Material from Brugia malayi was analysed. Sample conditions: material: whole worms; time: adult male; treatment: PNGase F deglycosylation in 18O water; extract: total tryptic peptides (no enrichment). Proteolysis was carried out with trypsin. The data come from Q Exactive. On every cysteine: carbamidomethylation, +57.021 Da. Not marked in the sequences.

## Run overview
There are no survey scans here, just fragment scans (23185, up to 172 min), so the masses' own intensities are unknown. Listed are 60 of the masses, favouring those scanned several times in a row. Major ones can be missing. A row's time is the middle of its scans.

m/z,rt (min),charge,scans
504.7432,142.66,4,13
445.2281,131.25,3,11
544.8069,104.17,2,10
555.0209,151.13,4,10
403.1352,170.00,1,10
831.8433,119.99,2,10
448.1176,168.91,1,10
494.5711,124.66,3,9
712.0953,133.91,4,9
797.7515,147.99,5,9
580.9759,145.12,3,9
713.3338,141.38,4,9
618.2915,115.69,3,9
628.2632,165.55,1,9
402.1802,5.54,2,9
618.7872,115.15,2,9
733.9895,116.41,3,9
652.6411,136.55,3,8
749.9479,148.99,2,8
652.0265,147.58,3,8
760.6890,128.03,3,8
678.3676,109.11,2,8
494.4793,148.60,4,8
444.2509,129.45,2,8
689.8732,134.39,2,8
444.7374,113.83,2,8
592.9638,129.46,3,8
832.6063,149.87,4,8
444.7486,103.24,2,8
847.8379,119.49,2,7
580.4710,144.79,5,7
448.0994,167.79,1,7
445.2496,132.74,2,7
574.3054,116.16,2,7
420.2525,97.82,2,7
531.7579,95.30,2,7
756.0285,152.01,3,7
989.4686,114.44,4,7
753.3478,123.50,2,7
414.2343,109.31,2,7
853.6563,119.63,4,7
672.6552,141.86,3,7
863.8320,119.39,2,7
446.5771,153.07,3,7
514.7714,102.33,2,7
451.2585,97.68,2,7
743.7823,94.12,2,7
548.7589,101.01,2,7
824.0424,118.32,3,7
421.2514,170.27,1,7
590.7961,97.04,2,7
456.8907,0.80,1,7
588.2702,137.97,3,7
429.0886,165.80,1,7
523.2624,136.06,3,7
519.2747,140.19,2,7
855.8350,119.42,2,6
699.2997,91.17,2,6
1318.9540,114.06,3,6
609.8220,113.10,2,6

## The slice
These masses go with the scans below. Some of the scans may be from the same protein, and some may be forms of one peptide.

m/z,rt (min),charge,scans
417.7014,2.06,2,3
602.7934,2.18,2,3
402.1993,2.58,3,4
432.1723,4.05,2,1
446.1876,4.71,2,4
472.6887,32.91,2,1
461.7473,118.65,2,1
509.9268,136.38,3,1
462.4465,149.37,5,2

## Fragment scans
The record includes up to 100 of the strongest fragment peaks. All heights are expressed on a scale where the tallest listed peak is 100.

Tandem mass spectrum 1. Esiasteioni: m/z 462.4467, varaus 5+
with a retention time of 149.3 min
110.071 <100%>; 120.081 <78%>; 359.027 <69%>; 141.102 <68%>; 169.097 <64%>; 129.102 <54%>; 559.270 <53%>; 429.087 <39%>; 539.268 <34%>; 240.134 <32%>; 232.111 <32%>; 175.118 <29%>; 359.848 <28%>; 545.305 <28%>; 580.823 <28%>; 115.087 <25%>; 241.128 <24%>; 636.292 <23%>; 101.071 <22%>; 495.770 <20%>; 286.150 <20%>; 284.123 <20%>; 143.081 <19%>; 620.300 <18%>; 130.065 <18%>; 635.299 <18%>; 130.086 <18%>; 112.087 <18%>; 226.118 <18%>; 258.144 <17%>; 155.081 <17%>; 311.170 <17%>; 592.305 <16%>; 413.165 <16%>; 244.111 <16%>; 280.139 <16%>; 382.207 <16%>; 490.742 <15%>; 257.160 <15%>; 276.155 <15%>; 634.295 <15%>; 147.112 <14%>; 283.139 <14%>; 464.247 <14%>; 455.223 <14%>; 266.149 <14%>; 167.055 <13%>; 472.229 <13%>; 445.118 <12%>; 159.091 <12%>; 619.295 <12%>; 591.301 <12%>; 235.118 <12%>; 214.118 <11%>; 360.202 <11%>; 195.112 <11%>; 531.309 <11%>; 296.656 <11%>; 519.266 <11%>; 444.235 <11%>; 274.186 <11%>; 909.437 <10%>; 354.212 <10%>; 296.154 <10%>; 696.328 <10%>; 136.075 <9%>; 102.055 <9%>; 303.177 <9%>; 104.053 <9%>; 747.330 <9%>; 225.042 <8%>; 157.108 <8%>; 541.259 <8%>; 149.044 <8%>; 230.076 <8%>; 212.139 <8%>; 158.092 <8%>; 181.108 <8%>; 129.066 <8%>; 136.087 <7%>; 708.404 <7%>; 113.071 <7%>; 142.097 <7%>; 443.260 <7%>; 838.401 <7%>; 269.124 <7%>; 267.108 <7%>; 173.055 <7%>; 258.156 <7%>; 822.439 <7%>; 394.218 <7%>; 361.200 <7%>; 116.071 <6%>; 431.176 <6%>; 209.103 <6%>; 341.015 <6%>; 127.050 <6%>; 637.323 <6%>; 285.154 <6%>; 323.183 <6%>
Annotation: 147.112: y1 | 276.155: y2 | 559.270: y5 | 280.139: y5^2 | 696.328: y6 | 838.401: y8 | 909.437: y9 | 455.223: y9^2 | 490.742: y10^2 | 539.268: y11^2 | 359.848: y11^3 | 443.260: b4 | 708.404: b7 | 495.770: b11^2 | 545.305: b12^2 | 580.823: b13^2 | 129.102: y1-H2O | 130.086: y1-NH3 | 258.144: y2-H2O | 541.259: y5-H2O | 214.118: internal-GGV | 226.118: internal-PAG | 240.134: internal-APA | 266.149: internal-PPA | 283.139: internal-PAGG | 284.123: internal-PGE | 285.154: internal-AGGV | 311.170: internal-AAPA | 382.207: internal-PAGGV | 413.165: internal-PGEE | 519.266: internal-PAAAAH | 102.055: imm E | 110.071: imm H
Top candidate: KADKPPAPAGGVAAPAAAAHPGEEK
Posterior probability: 99%
Protein: Bm85, isoform b (Bm1_02975, A0A0J9XMH3)

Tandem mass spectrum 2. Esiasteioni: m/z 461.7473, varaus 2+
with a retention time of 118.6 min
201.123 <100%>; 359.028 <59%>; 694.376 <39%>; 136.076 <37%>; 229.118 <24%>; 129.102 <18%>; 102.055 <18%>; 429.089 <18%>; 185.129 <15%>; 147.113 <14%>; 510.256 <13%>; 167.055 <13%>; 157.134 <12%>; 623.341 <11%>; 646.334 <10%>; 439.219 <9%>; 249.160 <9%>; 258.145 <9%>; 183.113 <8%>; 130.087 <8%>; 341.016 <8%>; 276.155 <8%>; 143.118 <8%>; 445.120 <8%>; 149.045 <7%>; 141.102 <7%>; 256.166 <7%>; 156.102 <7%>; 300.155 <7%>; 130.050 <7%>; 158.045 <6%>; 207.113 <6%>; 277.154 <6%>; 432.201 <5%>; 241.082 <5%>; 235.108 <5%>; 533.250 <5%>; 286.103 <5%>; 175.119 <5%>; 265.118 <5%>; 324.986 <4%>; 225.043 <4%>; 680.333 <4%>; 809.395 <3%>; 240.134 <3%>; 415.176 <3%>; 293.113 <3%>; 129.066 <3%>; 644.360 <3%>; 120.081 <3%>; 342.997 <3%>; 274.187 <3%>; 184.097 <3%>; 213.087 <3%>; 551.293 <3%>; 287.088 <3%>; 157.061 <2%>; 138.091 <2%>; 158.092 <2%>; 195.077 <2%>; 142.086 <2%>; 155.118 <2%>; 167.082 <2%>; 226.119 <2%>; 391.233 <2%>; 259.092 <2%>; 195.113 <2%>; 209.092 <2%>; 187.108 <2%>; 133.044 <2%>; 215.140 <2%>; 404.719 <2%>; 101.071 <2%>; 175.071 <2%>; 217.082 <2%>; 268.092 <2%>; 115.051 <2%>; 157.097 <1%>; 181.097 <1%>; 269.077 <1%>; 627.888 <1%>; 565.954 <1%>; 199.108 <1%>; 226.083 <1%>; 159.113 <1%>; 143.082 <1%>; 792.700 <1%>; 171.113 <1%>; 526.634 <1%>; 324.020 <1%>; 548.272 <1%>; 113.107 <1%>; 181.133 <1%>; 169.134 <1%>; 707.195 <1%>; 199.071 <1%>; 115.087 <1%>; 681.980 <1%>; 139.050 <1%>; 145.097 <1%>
Annotation: 147.113: y1 | 276.155: y2 | 439.219: y3 | 510.256: y4 | 623.341: y5 | 694.376: y6 | 229.118: b2 | 300.155: b3 | 129.102: y1-H2O | 130.087: y1-NH3 | 258.145: y2-H2O | 201.123: a2 | 157.134: internal-LA-CO | 185.129: internal-LA | 207.113: internal-AY-CO | 235.108: internal-AY | 256.166: internal-ALA | 265.118: internal-YE-CO | 293.113: internal-YE | 102.055: imm E | 136.076: imm Y
Top candidate: DLALAYEK
Posterior probability: 99%
Protein: COX6C domain-containing protein (Bm1698, A0A4E9FIS2)

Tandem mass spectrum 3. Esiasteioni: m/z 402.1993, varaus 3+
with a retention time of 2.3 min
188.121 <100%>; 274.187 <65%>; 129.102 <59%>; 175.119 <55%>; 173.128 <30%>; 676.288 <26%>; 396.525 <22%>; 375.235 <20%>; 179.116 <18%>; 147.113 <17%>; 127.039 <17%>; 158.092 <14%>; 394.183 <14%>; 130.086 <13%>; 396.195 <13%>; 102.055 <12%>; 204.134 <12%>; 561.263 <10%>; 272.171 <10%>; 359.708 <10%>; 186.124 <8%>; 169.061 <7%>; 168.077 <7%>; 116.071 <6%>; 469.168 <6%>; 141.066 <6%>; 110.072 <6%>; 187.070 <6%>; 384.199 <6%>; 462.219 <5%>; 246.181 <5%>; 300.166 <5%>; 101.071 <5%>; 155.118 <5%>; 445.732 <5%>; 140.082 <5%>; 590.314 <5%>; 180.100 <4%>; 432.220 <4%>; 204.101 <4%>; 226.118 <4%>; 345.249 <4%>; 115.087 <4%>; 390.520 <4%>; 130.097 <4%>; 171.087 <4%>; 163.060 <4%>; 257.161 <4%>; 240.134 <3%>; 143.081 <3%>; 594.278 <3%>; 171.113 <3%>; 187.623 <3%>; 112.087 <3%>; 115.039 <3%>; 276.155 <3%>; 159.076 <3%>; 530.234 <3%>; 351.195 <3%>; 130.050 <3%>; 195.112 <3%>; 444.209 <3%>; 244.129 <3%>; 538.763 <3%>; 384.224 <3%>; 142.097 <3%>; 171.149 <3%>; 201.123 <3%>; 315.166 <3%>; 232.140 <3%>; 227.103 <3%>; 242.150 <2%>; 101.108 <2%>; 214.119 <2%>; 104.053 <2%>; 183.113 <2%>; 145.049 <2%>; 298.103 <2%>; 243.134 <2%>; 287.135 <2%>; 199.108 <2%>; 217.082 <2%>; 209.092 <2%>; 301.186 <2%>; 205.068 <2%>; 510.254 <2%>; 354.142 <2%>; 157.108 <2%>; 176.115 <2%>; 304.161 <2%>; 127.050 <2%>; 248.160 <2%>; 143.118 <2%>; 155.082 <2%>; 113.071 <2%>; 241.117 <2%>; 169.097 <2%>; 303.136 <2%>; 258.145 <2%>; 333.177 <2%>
Annotation: 147.113: y1 | 204.134: y2 | 333.177: y3 | 462.219: y4 | 590.314: y5 | 359.708: y6^2 | 445.732: y8^2 | 510.254: y9^2 | 538.763: y10^2 | 129.102: y1-H2O | 130.086: y1-NH3 | 186.124: y2-H2O | 315.166: y3-H2O | 444.209: y4-H2O | 351.195: y6-NH3^2 | 168.077: b2-H2O | 169.061: b2-NH3 | 298.103: b3-NH3 | 354.142: b4-H2O | 469.168: b5-H2O | 101.071: a1 | 158.092: a2 | 287.135: a3 | 396.195: prec-H2O^3 | 396.525: prec-NH3^3 | 101.108: imm K | 102.055: imm E
Top candidate: QGEGDKKEEGK
Posterior probability: 99%
Protein: Bm85, isoform b (Bm1_02975, A0A0J9XMH3)

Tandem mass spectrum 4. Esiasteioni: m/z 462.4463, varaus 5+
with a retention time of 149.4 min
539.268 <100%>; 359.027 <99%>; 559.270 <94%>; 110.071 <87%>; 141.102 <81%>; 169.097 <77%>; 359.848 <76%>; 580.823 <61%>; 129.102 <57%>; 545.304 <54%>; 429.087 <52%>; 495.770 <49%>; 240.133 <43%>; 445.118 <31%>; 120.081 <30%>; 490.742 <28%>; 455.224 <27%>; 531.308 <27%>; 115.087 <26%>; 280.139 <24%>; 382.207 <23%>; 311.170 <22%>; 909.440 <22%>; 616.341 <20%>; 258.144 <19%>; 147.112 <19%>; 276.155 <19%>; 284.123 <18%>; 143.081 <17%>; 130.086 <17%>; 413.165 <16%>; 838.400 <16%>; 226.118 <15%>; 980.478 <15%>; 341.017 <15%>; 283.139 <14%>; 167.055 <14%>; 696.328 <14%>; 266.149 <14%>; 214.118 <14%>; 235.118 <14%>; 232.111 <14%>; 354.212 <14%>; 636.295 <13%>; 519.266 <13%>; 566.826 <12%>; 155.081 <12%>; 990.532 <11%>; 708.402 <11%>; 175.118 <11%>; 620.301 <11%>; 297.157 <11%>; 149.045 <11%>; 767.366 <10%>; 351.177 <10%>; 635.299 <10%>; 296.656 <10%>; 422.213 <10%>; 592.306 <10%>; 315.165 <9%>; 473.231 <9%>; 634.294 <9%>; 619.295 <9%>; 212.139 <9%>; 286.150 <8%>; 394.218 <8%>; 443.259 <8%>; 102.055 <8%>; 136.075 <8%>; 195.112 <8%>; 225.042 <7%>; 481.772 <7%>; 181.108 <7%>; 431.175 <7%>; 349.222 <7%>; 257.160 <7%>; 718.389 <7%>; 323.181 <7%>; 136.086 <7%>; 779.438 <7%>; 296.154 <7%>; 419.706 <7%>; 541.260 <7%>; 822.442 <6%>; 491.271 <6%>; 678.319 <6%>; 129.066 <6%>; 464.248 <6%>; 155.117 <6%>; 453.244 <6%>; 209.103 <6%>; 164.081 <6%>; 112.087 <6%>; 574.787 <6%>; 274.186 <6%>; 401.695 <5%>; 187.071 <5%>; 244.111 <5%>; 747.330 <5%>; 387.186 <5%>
Same precursor as scan 1 and at about the same time. Shared peaks include that scan's y5^2, y6, y8, y9, y9^2, y10^2, y11^2 and y11^3.
Annotation: 147.112: y1 | 276.155: y2 | 559.270: y5 | 280.139: y5^2 | 696.328: y6 | 767.366: y7 | 838.400: y8 | 419.706: y8^2 | 909.440: y9 | 455.224: y9^2 | 980.478: y10 | 490.742: y10^2 | 539.268: y11^2 | 359.848: y11^3 | 574.787: y12^2 | 315.165: b3 | 443.259: b4 | 708.402: b7 | 990.532: b11 | 495.770: b11^2 | 545.304: b12^2 | 580.823: b13^2 | 616.341: b14^2 | 129.102: y1-H2O | 130.086: y1-NH3 | 258.144: y2-H2O | 387.186: y3-H2O | 541.260: y5-H2O | 678.319: y6-H2O | 297.157: b3-H2O | 115.087: internal-AA-CO | 129.066: internal-AG | 141.102: internal-PA-CO | 143.081: internal-AA | 155.081: internal-PG | 169.097: internal-PA | 181.108: internal-AH-CO | 187.071: internal-AD | 195.112: internal-PP | 209.103: internal-AH | 214.118: internal-GGV | 226.118: internal-PAG | 235.118: internal-HP | 240.133: internal-APA | 266.149: internal-PPA | 283.139: internal-PAGG | 284.123: internal-PGE | 311.170: internal-AAPA | 351.177: internal-AAAH | 382.207: internal-PAGGV | 413.165: internal-PGEE | 453.244: internal-PAGGVA | 519.266: internal-PAAAAH | 102.055: imm E | 110.071: imm H
Top candidate: KADKPPAPAGGVAAPAAAAHPGEEK
Posterior probability: 99%
Protein: Bm85, isoform b (Bm1_02975, A0A0J9XMH3)

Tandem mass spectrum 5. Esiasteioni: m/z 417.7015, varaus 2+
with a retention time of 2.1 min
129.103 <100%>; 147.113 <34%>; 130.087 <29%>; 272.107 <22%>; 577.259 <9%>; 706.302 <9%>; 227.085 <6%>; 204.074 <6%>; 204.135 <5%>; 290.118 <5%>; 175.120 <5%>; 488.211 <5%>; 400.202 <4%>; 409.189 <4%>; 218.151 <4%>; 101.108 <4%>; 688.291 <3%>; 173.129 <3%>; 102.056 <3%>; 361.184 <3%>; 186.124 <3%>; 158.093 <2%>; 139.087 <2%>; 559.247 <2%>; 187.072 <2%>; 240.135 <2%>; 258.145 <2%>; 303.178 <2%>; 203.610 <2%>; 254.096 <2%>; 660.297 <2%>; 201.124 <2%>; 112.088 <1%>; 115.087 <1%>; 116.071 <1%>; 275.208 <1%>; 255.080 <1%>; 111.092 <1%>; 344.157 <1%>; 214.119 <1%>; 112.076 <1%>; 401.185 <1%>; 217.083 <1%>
Annotation: none
Top candidate: no peptide assigned

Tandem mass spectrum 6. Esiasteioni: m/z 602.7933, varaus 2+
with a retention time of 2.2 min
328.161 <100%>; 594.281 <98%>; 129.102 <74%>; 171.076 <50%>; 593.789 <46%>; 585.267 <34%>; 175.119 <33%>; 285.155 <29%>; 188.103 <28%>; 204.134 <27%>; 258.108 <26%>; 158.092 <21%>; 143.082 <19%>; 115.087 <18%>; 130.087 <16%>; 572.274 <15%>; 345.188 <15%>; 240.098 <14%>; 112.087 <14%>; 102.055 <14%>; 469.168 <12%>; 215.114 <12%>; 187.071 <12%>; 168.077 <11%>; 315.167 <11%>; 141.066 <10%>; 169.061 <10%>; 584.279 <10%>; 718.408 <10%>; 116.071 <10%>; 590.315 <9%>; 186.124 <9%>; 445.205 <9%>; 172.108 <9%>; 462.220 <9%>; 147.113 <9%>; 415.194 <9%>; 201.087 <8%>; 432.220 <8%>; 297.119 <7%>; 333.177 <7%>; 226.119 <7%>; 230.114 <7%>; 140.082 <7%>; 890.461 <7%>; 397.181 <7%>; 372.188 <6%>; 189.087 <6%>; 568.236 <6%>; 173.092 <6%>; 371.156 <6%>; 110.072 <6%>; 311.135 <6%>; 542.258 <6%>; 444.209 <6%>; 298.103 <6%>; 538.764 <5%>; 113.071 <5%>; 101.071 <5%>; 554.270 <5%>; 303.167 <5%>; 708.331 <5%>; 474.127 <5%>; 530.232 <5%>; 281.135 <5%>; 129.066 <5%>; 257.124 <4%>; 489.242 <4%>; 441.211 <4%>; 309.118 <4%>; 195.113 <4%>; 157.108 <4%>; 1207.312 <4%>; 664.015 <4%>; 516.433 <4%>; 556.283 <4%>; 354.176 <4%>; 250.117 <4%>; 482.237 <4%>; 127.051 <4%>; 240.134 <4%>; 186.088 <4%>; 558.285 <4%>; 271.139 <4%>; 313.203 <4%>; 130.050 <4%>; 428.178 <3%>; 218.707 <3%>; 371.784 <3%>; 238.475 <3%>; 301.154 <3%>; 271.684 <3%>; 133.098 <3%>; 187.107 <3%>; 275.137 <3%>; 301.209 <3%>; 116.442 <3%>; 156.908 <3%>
Same neutral mass as scan 3, in a different charge state and at about the same time. Recurring here: scan 3's y1, y2, y3, y4, y5 and y10^2.
Annotation: 147.113: y1 | 204.134: y2 | 333.177: y3 | 462.220: y4 | 590.315: y5 | 718.408: y6 | 890.461: y8 | 538.764: y10^2 | 186.088: b2 | 372.188: b7^2 | 129.102: y1-H2O | 130.087: y1-NH3 | 186.124: y2-H2O | 187.107: y2-NH3 | 315.167: y3-H2O | 444.209: y4-H2O | 168.077: b2-H2O | 169.061: b2-NH3 | 297.119: b3-H2O | 298.103: b3-NH3 | 469.168: b5-H2O | 101.071: a1 | 158.092: a2 | 593.789: prec-H2O^2 | 594.281: prec-NH3^2 | 102.055: imm E
Top candidate: QGEGDKKEEGK
Posterior probability: 99%
Protein: Bm85, isoform b (Bm1_02975, A0A0J9XMH3)

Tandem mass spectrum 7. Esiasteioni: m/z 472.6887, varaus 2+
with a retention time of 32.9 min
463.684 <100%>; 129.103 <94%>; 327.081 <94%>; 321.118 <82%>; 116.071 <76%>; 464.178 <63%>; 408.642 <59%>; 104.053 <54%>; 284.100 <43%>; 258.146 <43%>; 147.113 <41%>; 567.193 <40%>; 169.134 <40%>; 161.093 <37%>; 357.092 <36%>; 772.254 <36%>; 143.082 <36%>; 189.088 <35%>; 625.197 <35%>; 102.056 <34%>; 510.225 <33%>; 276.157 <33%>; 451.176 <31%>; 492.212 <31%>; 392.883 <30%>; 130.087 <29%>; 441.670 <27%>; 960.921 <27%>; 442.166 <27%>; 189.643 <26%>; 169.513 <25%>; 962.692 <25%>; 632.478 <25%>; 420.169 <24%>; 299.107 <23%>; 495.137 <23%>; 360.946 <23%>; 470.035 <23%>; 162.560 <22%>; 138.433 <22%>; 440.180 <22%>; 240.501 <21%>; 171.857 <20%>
Annotation: none
Top candidate: none found

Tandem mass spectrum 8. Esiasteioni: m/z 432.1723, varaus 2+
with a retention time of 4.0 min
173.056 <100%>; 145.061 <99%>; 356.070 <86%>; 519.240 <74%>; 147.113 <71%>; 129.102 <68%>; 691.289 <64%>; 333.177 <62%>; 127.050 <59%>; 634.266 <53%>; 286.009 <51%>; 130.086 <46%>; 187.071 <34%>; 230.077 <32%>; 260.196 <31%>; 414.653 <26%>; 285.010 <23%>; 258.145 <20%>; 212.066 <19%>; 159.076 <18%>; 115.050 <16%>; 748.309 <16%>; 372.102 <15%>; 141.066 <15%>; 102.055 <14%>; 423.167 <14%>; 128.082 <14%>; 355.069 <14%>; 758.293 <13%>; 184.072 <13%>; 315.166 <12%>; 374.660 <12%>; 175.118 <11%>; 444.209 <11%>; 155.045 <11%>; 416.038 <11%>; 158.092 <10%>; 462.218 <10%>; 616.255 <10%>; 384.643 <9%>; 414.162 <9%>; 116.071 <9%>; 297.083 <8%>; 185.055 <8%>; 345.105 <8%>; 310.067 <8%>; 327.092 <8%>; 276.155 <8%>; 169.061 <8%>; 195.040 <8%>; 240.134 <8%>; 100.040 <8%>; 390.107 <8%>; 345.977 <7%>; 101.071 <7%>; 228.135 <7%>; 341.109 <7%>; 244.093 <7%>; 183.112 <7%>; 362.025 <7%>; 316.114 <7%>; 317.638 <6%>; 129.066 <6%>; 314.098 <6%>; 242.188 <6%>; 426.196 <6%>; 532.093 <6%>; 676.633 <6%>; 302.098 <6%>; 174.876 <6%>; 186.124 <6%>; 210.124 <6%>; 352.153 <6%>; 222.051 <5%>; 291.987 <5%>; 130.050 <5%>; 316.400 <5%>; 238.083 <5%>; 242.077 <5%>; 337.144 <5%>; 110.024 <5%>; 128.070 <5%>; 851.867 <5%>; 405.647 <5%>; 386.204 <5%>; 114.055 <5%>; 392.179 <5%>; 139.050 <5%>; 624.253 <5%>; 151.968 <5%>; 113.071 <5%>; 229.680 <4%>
Annotation: 147.113: y1 | 276.155: y2 | 333.177: y3 | 462.218: y4 | 519.240: y5 | 634.266: y6 | 317.638: y6^2 | 691.289: y7 | 748.309: y8 | 374.660: y8^2 | 173.056: b2 | 230.077: b3 | 345.105: b4 | 129.102: y1-H2O | 130.086: y1-NH3 | 258.145: y2-H2O | 315.166: y3-H2O | 444.209: y4-H2O | 616.255: y6-H2O | 337.144: y7-H2O^2 | 155.045: b2-H2O | 212.066: b3-H2O | 327.092: b4-H2O | 145.061: a2 | 423.167: prec-H2O^2 | 115.050: internal-GG | 159.076: internal-GE-CO | 169.061: internal-GE-H2O | 187.071: internal-GE | 244.093: internal-GEG | 302.098: internal-DGE | 316.114: internal-EGE | 102.055: imm E
Top candidate: DGGDGEGEK
Posterior probability: 99%
Protein: a variant or close relative of Bm85, isoform b (Bm1_02975, A0A0J9XMH3)

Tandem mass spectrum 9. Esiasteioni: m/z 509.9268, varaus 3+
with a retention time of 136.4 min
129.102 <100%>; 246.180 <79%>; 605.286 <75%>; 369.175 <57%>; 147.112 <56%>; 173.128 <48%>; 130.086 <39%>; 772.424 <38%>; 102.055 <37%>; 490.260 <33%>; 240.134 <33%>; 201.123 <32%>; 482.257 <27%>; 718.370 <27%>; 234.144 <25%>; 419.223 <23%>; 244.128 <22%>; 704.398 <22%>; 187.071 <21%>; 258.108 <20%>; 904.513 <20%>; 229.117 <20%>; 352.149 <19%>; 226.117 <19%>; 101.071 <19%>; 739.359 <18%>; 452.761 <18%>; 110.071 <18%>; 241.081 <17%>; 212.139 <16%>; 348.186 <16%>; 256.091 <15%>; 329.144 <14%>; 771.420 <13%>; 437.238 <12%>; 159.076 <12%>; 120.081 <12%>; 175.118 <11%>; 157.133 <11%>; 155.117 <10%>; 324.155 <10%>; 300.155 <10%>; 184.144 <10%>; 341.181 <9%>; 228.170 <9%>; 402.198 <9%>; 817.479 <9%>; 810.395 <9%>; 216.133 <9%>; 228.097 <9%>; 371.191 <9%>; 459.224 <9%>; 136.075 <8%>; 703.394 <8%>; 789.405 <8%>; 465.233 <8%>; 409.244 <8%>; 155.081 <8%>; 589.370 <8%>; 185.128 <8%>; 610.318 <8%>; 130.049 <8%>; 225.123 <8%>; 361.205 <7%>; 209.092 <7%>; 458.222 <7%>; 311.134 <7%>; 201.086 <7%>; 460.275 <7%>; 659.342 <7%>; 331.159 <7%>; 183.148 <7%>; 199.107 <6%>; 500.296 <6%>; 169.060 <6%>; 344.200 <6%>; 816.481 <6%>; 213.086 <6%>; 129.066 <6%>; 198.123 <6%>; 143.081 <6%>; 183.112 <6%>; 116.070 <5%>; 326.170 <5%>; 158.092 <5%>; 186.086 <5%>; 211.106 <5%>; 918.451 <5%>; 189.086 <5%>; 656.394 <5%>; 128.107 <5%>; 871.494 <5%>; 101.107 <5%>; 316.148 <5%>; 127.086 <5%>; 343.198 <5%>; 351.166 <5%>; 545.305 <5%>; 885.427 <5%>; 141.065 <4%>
Annotation: none
Top candidate: no confident match
Seems to contain ions of: LSIDKVDVK, 2+, precursor 508.80. Ions: 147.112: y1 | 201.123: b2 | 246.180: y2 | 361.205: y3 | 460.275: y4 | 656.394: b6 | 703.394: y6 | 771.420: b7 | 816.481: y7

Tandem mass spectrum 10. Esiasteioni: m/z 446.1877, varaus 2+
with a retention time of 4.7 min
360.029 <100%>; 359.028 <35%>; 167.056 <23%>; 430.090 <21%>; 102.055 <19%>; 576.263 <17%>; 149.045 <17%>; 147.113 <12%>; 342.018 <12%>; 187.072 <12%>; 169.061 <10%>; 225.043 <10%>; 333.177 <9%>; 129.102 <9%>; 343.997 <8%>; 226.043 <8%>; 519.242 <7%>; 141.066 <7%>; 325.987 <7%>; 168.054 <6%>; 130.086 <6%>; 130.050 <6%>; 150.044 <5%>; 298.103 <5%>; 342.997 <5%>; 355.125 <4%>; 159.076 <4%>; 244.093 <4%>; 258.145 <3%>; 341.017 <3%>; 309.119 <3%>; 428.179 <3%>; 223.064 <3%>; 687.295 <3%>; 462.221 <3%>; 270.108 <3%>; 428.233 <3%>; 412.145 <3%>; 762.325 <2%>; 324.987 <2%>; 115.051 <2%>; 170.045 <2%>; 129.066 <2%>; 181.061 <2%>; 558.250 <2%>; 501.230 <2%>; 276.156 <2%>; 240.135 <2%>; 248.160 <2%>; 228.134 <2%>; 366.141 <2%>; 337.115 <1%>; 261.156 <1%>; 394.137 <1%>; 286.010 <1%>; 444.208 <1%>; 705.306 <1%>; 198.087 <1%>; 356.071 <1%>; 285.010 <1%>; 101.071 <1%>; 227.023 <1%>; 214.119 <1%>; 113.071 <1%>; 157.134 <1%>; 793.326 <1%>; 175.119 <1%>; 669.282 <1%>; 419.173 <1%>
Annotation: 147.113: y1 | 276.156: y2 | 333.177: y3 | 462.221: y4 | 519.242: y5 | 576.263: y6 | 705.306: y7 | 762.325: y8 | 187.072: b2 | 129.102: y1-H2O | 130.086: y1-NH3 | 258.145: y2-H2O | 444.208: y4-H2O | 501.230: y5-H2O | 558.250: y6-H2O | 687.295: y7-H2O | 169.061: b2-H2O | 298.103: b3-H2O | 355.125: b4-H2O | 412.145: b5-H2O | 102.055: a1 | 159.076: a2 | 244.093: internal-GEG
Top candidate: EGEGGEGEK
Posterior probability: 99%
Protein: Bm85, isoform b (Bm1_02975, A0A0J9XMH3)

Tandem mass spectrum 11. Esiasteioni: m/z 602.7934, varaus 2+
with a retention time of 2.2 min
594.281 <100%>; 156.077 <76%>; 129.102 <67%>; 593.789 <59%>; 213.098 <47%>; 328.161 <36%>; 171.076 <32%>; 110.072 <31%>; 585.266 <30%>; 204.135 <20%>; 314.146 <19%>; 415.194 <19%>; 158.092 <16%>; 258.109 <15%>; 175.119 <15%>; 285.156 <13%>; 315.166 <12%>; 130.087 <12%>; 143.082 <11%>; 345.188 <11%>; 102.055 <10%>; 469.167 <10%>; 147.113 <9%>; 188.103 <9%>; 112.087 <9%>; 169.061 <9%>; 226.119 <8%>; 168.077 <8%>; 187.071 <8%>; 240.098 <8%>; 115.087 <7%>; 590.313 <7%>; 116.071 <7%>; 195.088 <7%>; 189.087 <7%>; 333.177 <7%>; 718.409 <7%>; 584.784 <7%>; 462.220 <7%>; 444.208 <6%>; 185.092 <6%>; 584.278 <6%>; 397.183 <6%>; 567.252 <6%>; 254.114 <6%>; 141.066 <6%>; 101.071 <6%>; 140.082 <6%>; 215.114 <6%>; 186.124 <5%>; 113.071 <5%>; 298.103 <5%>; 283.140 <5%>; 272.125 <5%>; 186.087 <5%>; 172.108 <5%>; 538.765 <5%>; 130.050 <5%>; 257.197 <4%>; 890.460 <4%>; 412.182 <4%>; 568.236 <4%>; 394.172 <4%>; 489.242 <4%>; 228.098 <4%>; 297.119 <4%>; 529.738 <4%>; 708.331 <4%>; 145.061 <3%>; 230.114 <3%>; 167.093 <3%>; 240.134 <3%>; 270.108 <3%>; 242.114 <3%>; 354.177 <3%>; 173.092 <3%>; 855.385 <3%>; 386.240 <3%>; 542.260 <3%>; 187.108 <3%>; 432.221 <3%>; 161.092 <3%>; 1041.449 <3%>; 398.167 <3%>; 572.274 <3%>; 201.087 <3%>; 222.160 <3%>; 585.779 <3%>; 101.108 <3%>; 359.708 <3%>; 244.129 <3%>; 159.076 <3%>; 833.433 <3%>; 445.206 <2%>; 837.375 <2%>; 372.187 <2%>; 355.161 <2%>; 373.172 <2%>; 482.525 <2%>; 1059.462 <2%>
Same precursor as scan 6 and at about the same time. Shared peaks include scan 6's y1, y2, y3, y4, y5, y6, y8 and y10^2.
Annotation: 147.113: y1 | 204.135: y2 | 333.177: y3 | 462.220: y4 | 590.313: y5 | 718.409: y6 | 359.708: y6^2 | 833.433: y7 | 890.460: y8 | 538.765: y10^2 | 186.087: b2 | 372.187: b7^2 | 529.738: b10^2 | 129.102: y1-H2O | 130.087: y1-NH3 | 186.124: y2-H2O | 187.108: y2-NH3 | 315.166: y3-H2O | 444.208: y4-H2O | 168.077: b2-H2O | 169.061: b2-NH3 | 297.119: b3-H2O | 298.103: b3-NH3 | 469.167: b5-H2O | 855.385: b8-NH3 | 1041.449: b10-NH3 | 101.071: a1 | 158.092: a2 | 593.789: prec-H2O^2 | 594.281: prec-NH3^2 | 386.240: internal-KKE | 101.108: imm K | 102.055: imm E
Top candidate: QGEGDKKEEGK
Posterior probability: 99%
Protein: Bm85, isoform b (Bm1_02975, A0A0J9XMH3)

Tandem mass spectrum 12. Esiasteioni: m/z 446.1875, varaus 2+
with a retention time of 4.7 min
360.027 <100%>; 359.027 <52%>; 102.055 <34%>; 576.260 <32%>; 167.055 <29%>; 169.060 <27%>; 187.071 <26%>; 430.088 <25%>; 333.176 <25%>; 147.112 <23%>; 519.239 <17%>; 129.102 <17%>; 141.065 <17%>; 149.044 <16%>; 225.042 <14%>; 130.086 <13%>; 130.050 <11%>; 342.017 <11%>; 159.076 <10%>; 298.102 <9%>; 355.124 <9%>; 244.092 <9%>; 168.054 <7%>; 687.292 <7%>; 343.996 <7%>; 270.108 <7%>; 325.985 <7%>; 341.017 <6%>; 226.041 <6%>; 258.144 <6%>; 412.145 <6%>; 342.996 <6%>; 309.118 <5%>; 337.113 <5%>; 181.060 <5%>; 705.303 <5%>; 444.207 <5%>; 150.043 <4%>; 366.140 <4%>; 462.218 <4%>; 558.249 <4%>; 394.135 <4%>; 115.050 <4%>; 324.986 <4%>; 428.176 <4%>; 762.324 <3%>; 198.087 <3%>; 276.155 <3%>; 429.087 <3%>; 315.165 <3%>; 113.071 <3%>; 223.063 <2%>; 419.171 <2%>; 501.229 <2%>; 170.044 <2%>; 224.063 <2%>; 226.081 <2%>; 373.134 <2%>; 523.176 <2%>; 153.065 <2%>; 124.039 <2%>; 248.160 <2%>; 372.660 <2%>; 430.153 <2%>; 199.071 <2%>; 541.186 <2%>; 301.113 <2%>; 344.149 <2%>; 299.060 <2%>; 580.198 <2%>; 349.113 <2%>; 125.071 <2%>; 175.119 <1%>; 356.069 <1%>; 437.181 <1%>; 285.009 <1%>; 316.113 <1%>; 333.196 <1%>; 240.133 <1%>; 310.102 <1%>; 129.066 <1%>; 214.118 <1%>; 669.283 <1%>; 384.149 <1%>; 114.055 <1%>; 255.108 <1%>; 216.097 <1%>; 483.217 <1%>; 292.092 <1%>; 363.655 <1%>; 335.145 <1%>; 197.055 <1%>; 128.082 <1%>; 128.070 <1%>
Same precursor as scan 10 and at about the same time. Recurring here: scan 10's y1, y2, y3, y4, y5, y6, y7 and y8.
Annotation: 147.112: y1 | 276.155: y2 | 333.176: y3 | 462.218: y4 | 519.239: y5 | 576.260: y6 | 705.303: y7 | 762.324: y8 | 187.071: b2 | 316.113: b3 | 373.134: b4 | 430.153: b5 | 129.102: y1-H2O | 130.086: y1-NH3 | 258.144: y2-H2O | 315.165: y3-H2O | 444.207: y4-H2O | 501.229: y5-H2O | 558.249: y6-H2O | 687.292: y7-H2O | 344.149: y7-H2O^2 | 372.660: y8-H2O^2 | 169.060: b2-H2O | 298.102: b3-H2O | 355.124: b4-H2O | 412.145: b5-H2O | 541.186: b6-H2O | 102.055: a1 | 159.076: a2 | 437.181: prec-H2O^2 | 226.081: internal-GEG-H2O | 244.092: internal-GEG | 301.113: internal-GEGG
Top candidate: EGEGGEGEK
Posterior probability: 99%
Protein: Bm85, isoform b (Bm1_02975, A0A0J9XMH3)

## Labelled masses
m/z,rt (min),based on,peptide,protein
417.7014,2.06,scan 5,unknown,-
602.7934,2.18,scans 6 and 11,QGEGDKKEEGK,"Bm85, isoform b (A0A0J9XMH3)"
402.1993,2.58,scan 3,QGEGDKKEEGK,"Bm85, isoform b (A0A0J9XMH3)"
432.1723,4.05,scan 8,DGGDGEGEK,"a variant or close relative of Bm85, isoform b (A0A0J9XMH3)"
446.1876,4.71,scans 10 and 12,EGEGGEGEK,"Bm85, isoform b (A0A0J9XMH3)"
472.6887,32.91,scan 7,unknown,-
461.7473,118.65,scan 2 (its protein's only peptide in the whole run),DLALAYEK,COX6C domain-containing protein (A0A4E9FIS2) (rests on one peptide)
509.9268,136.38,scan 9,unknown,-
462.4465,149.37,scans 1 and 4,KADKPPAPAGGVAAPAAAAHPGEEK,"Bm85, isoform b (A0A0J9XMH3)"

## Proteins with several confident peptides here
- Scans 1, 3, 4, 6, 8, 10, 11 and 12: 4 peptides of Bm85, isoform b (Bm1_02975, A0A0J9XMH3) or of its close relatives.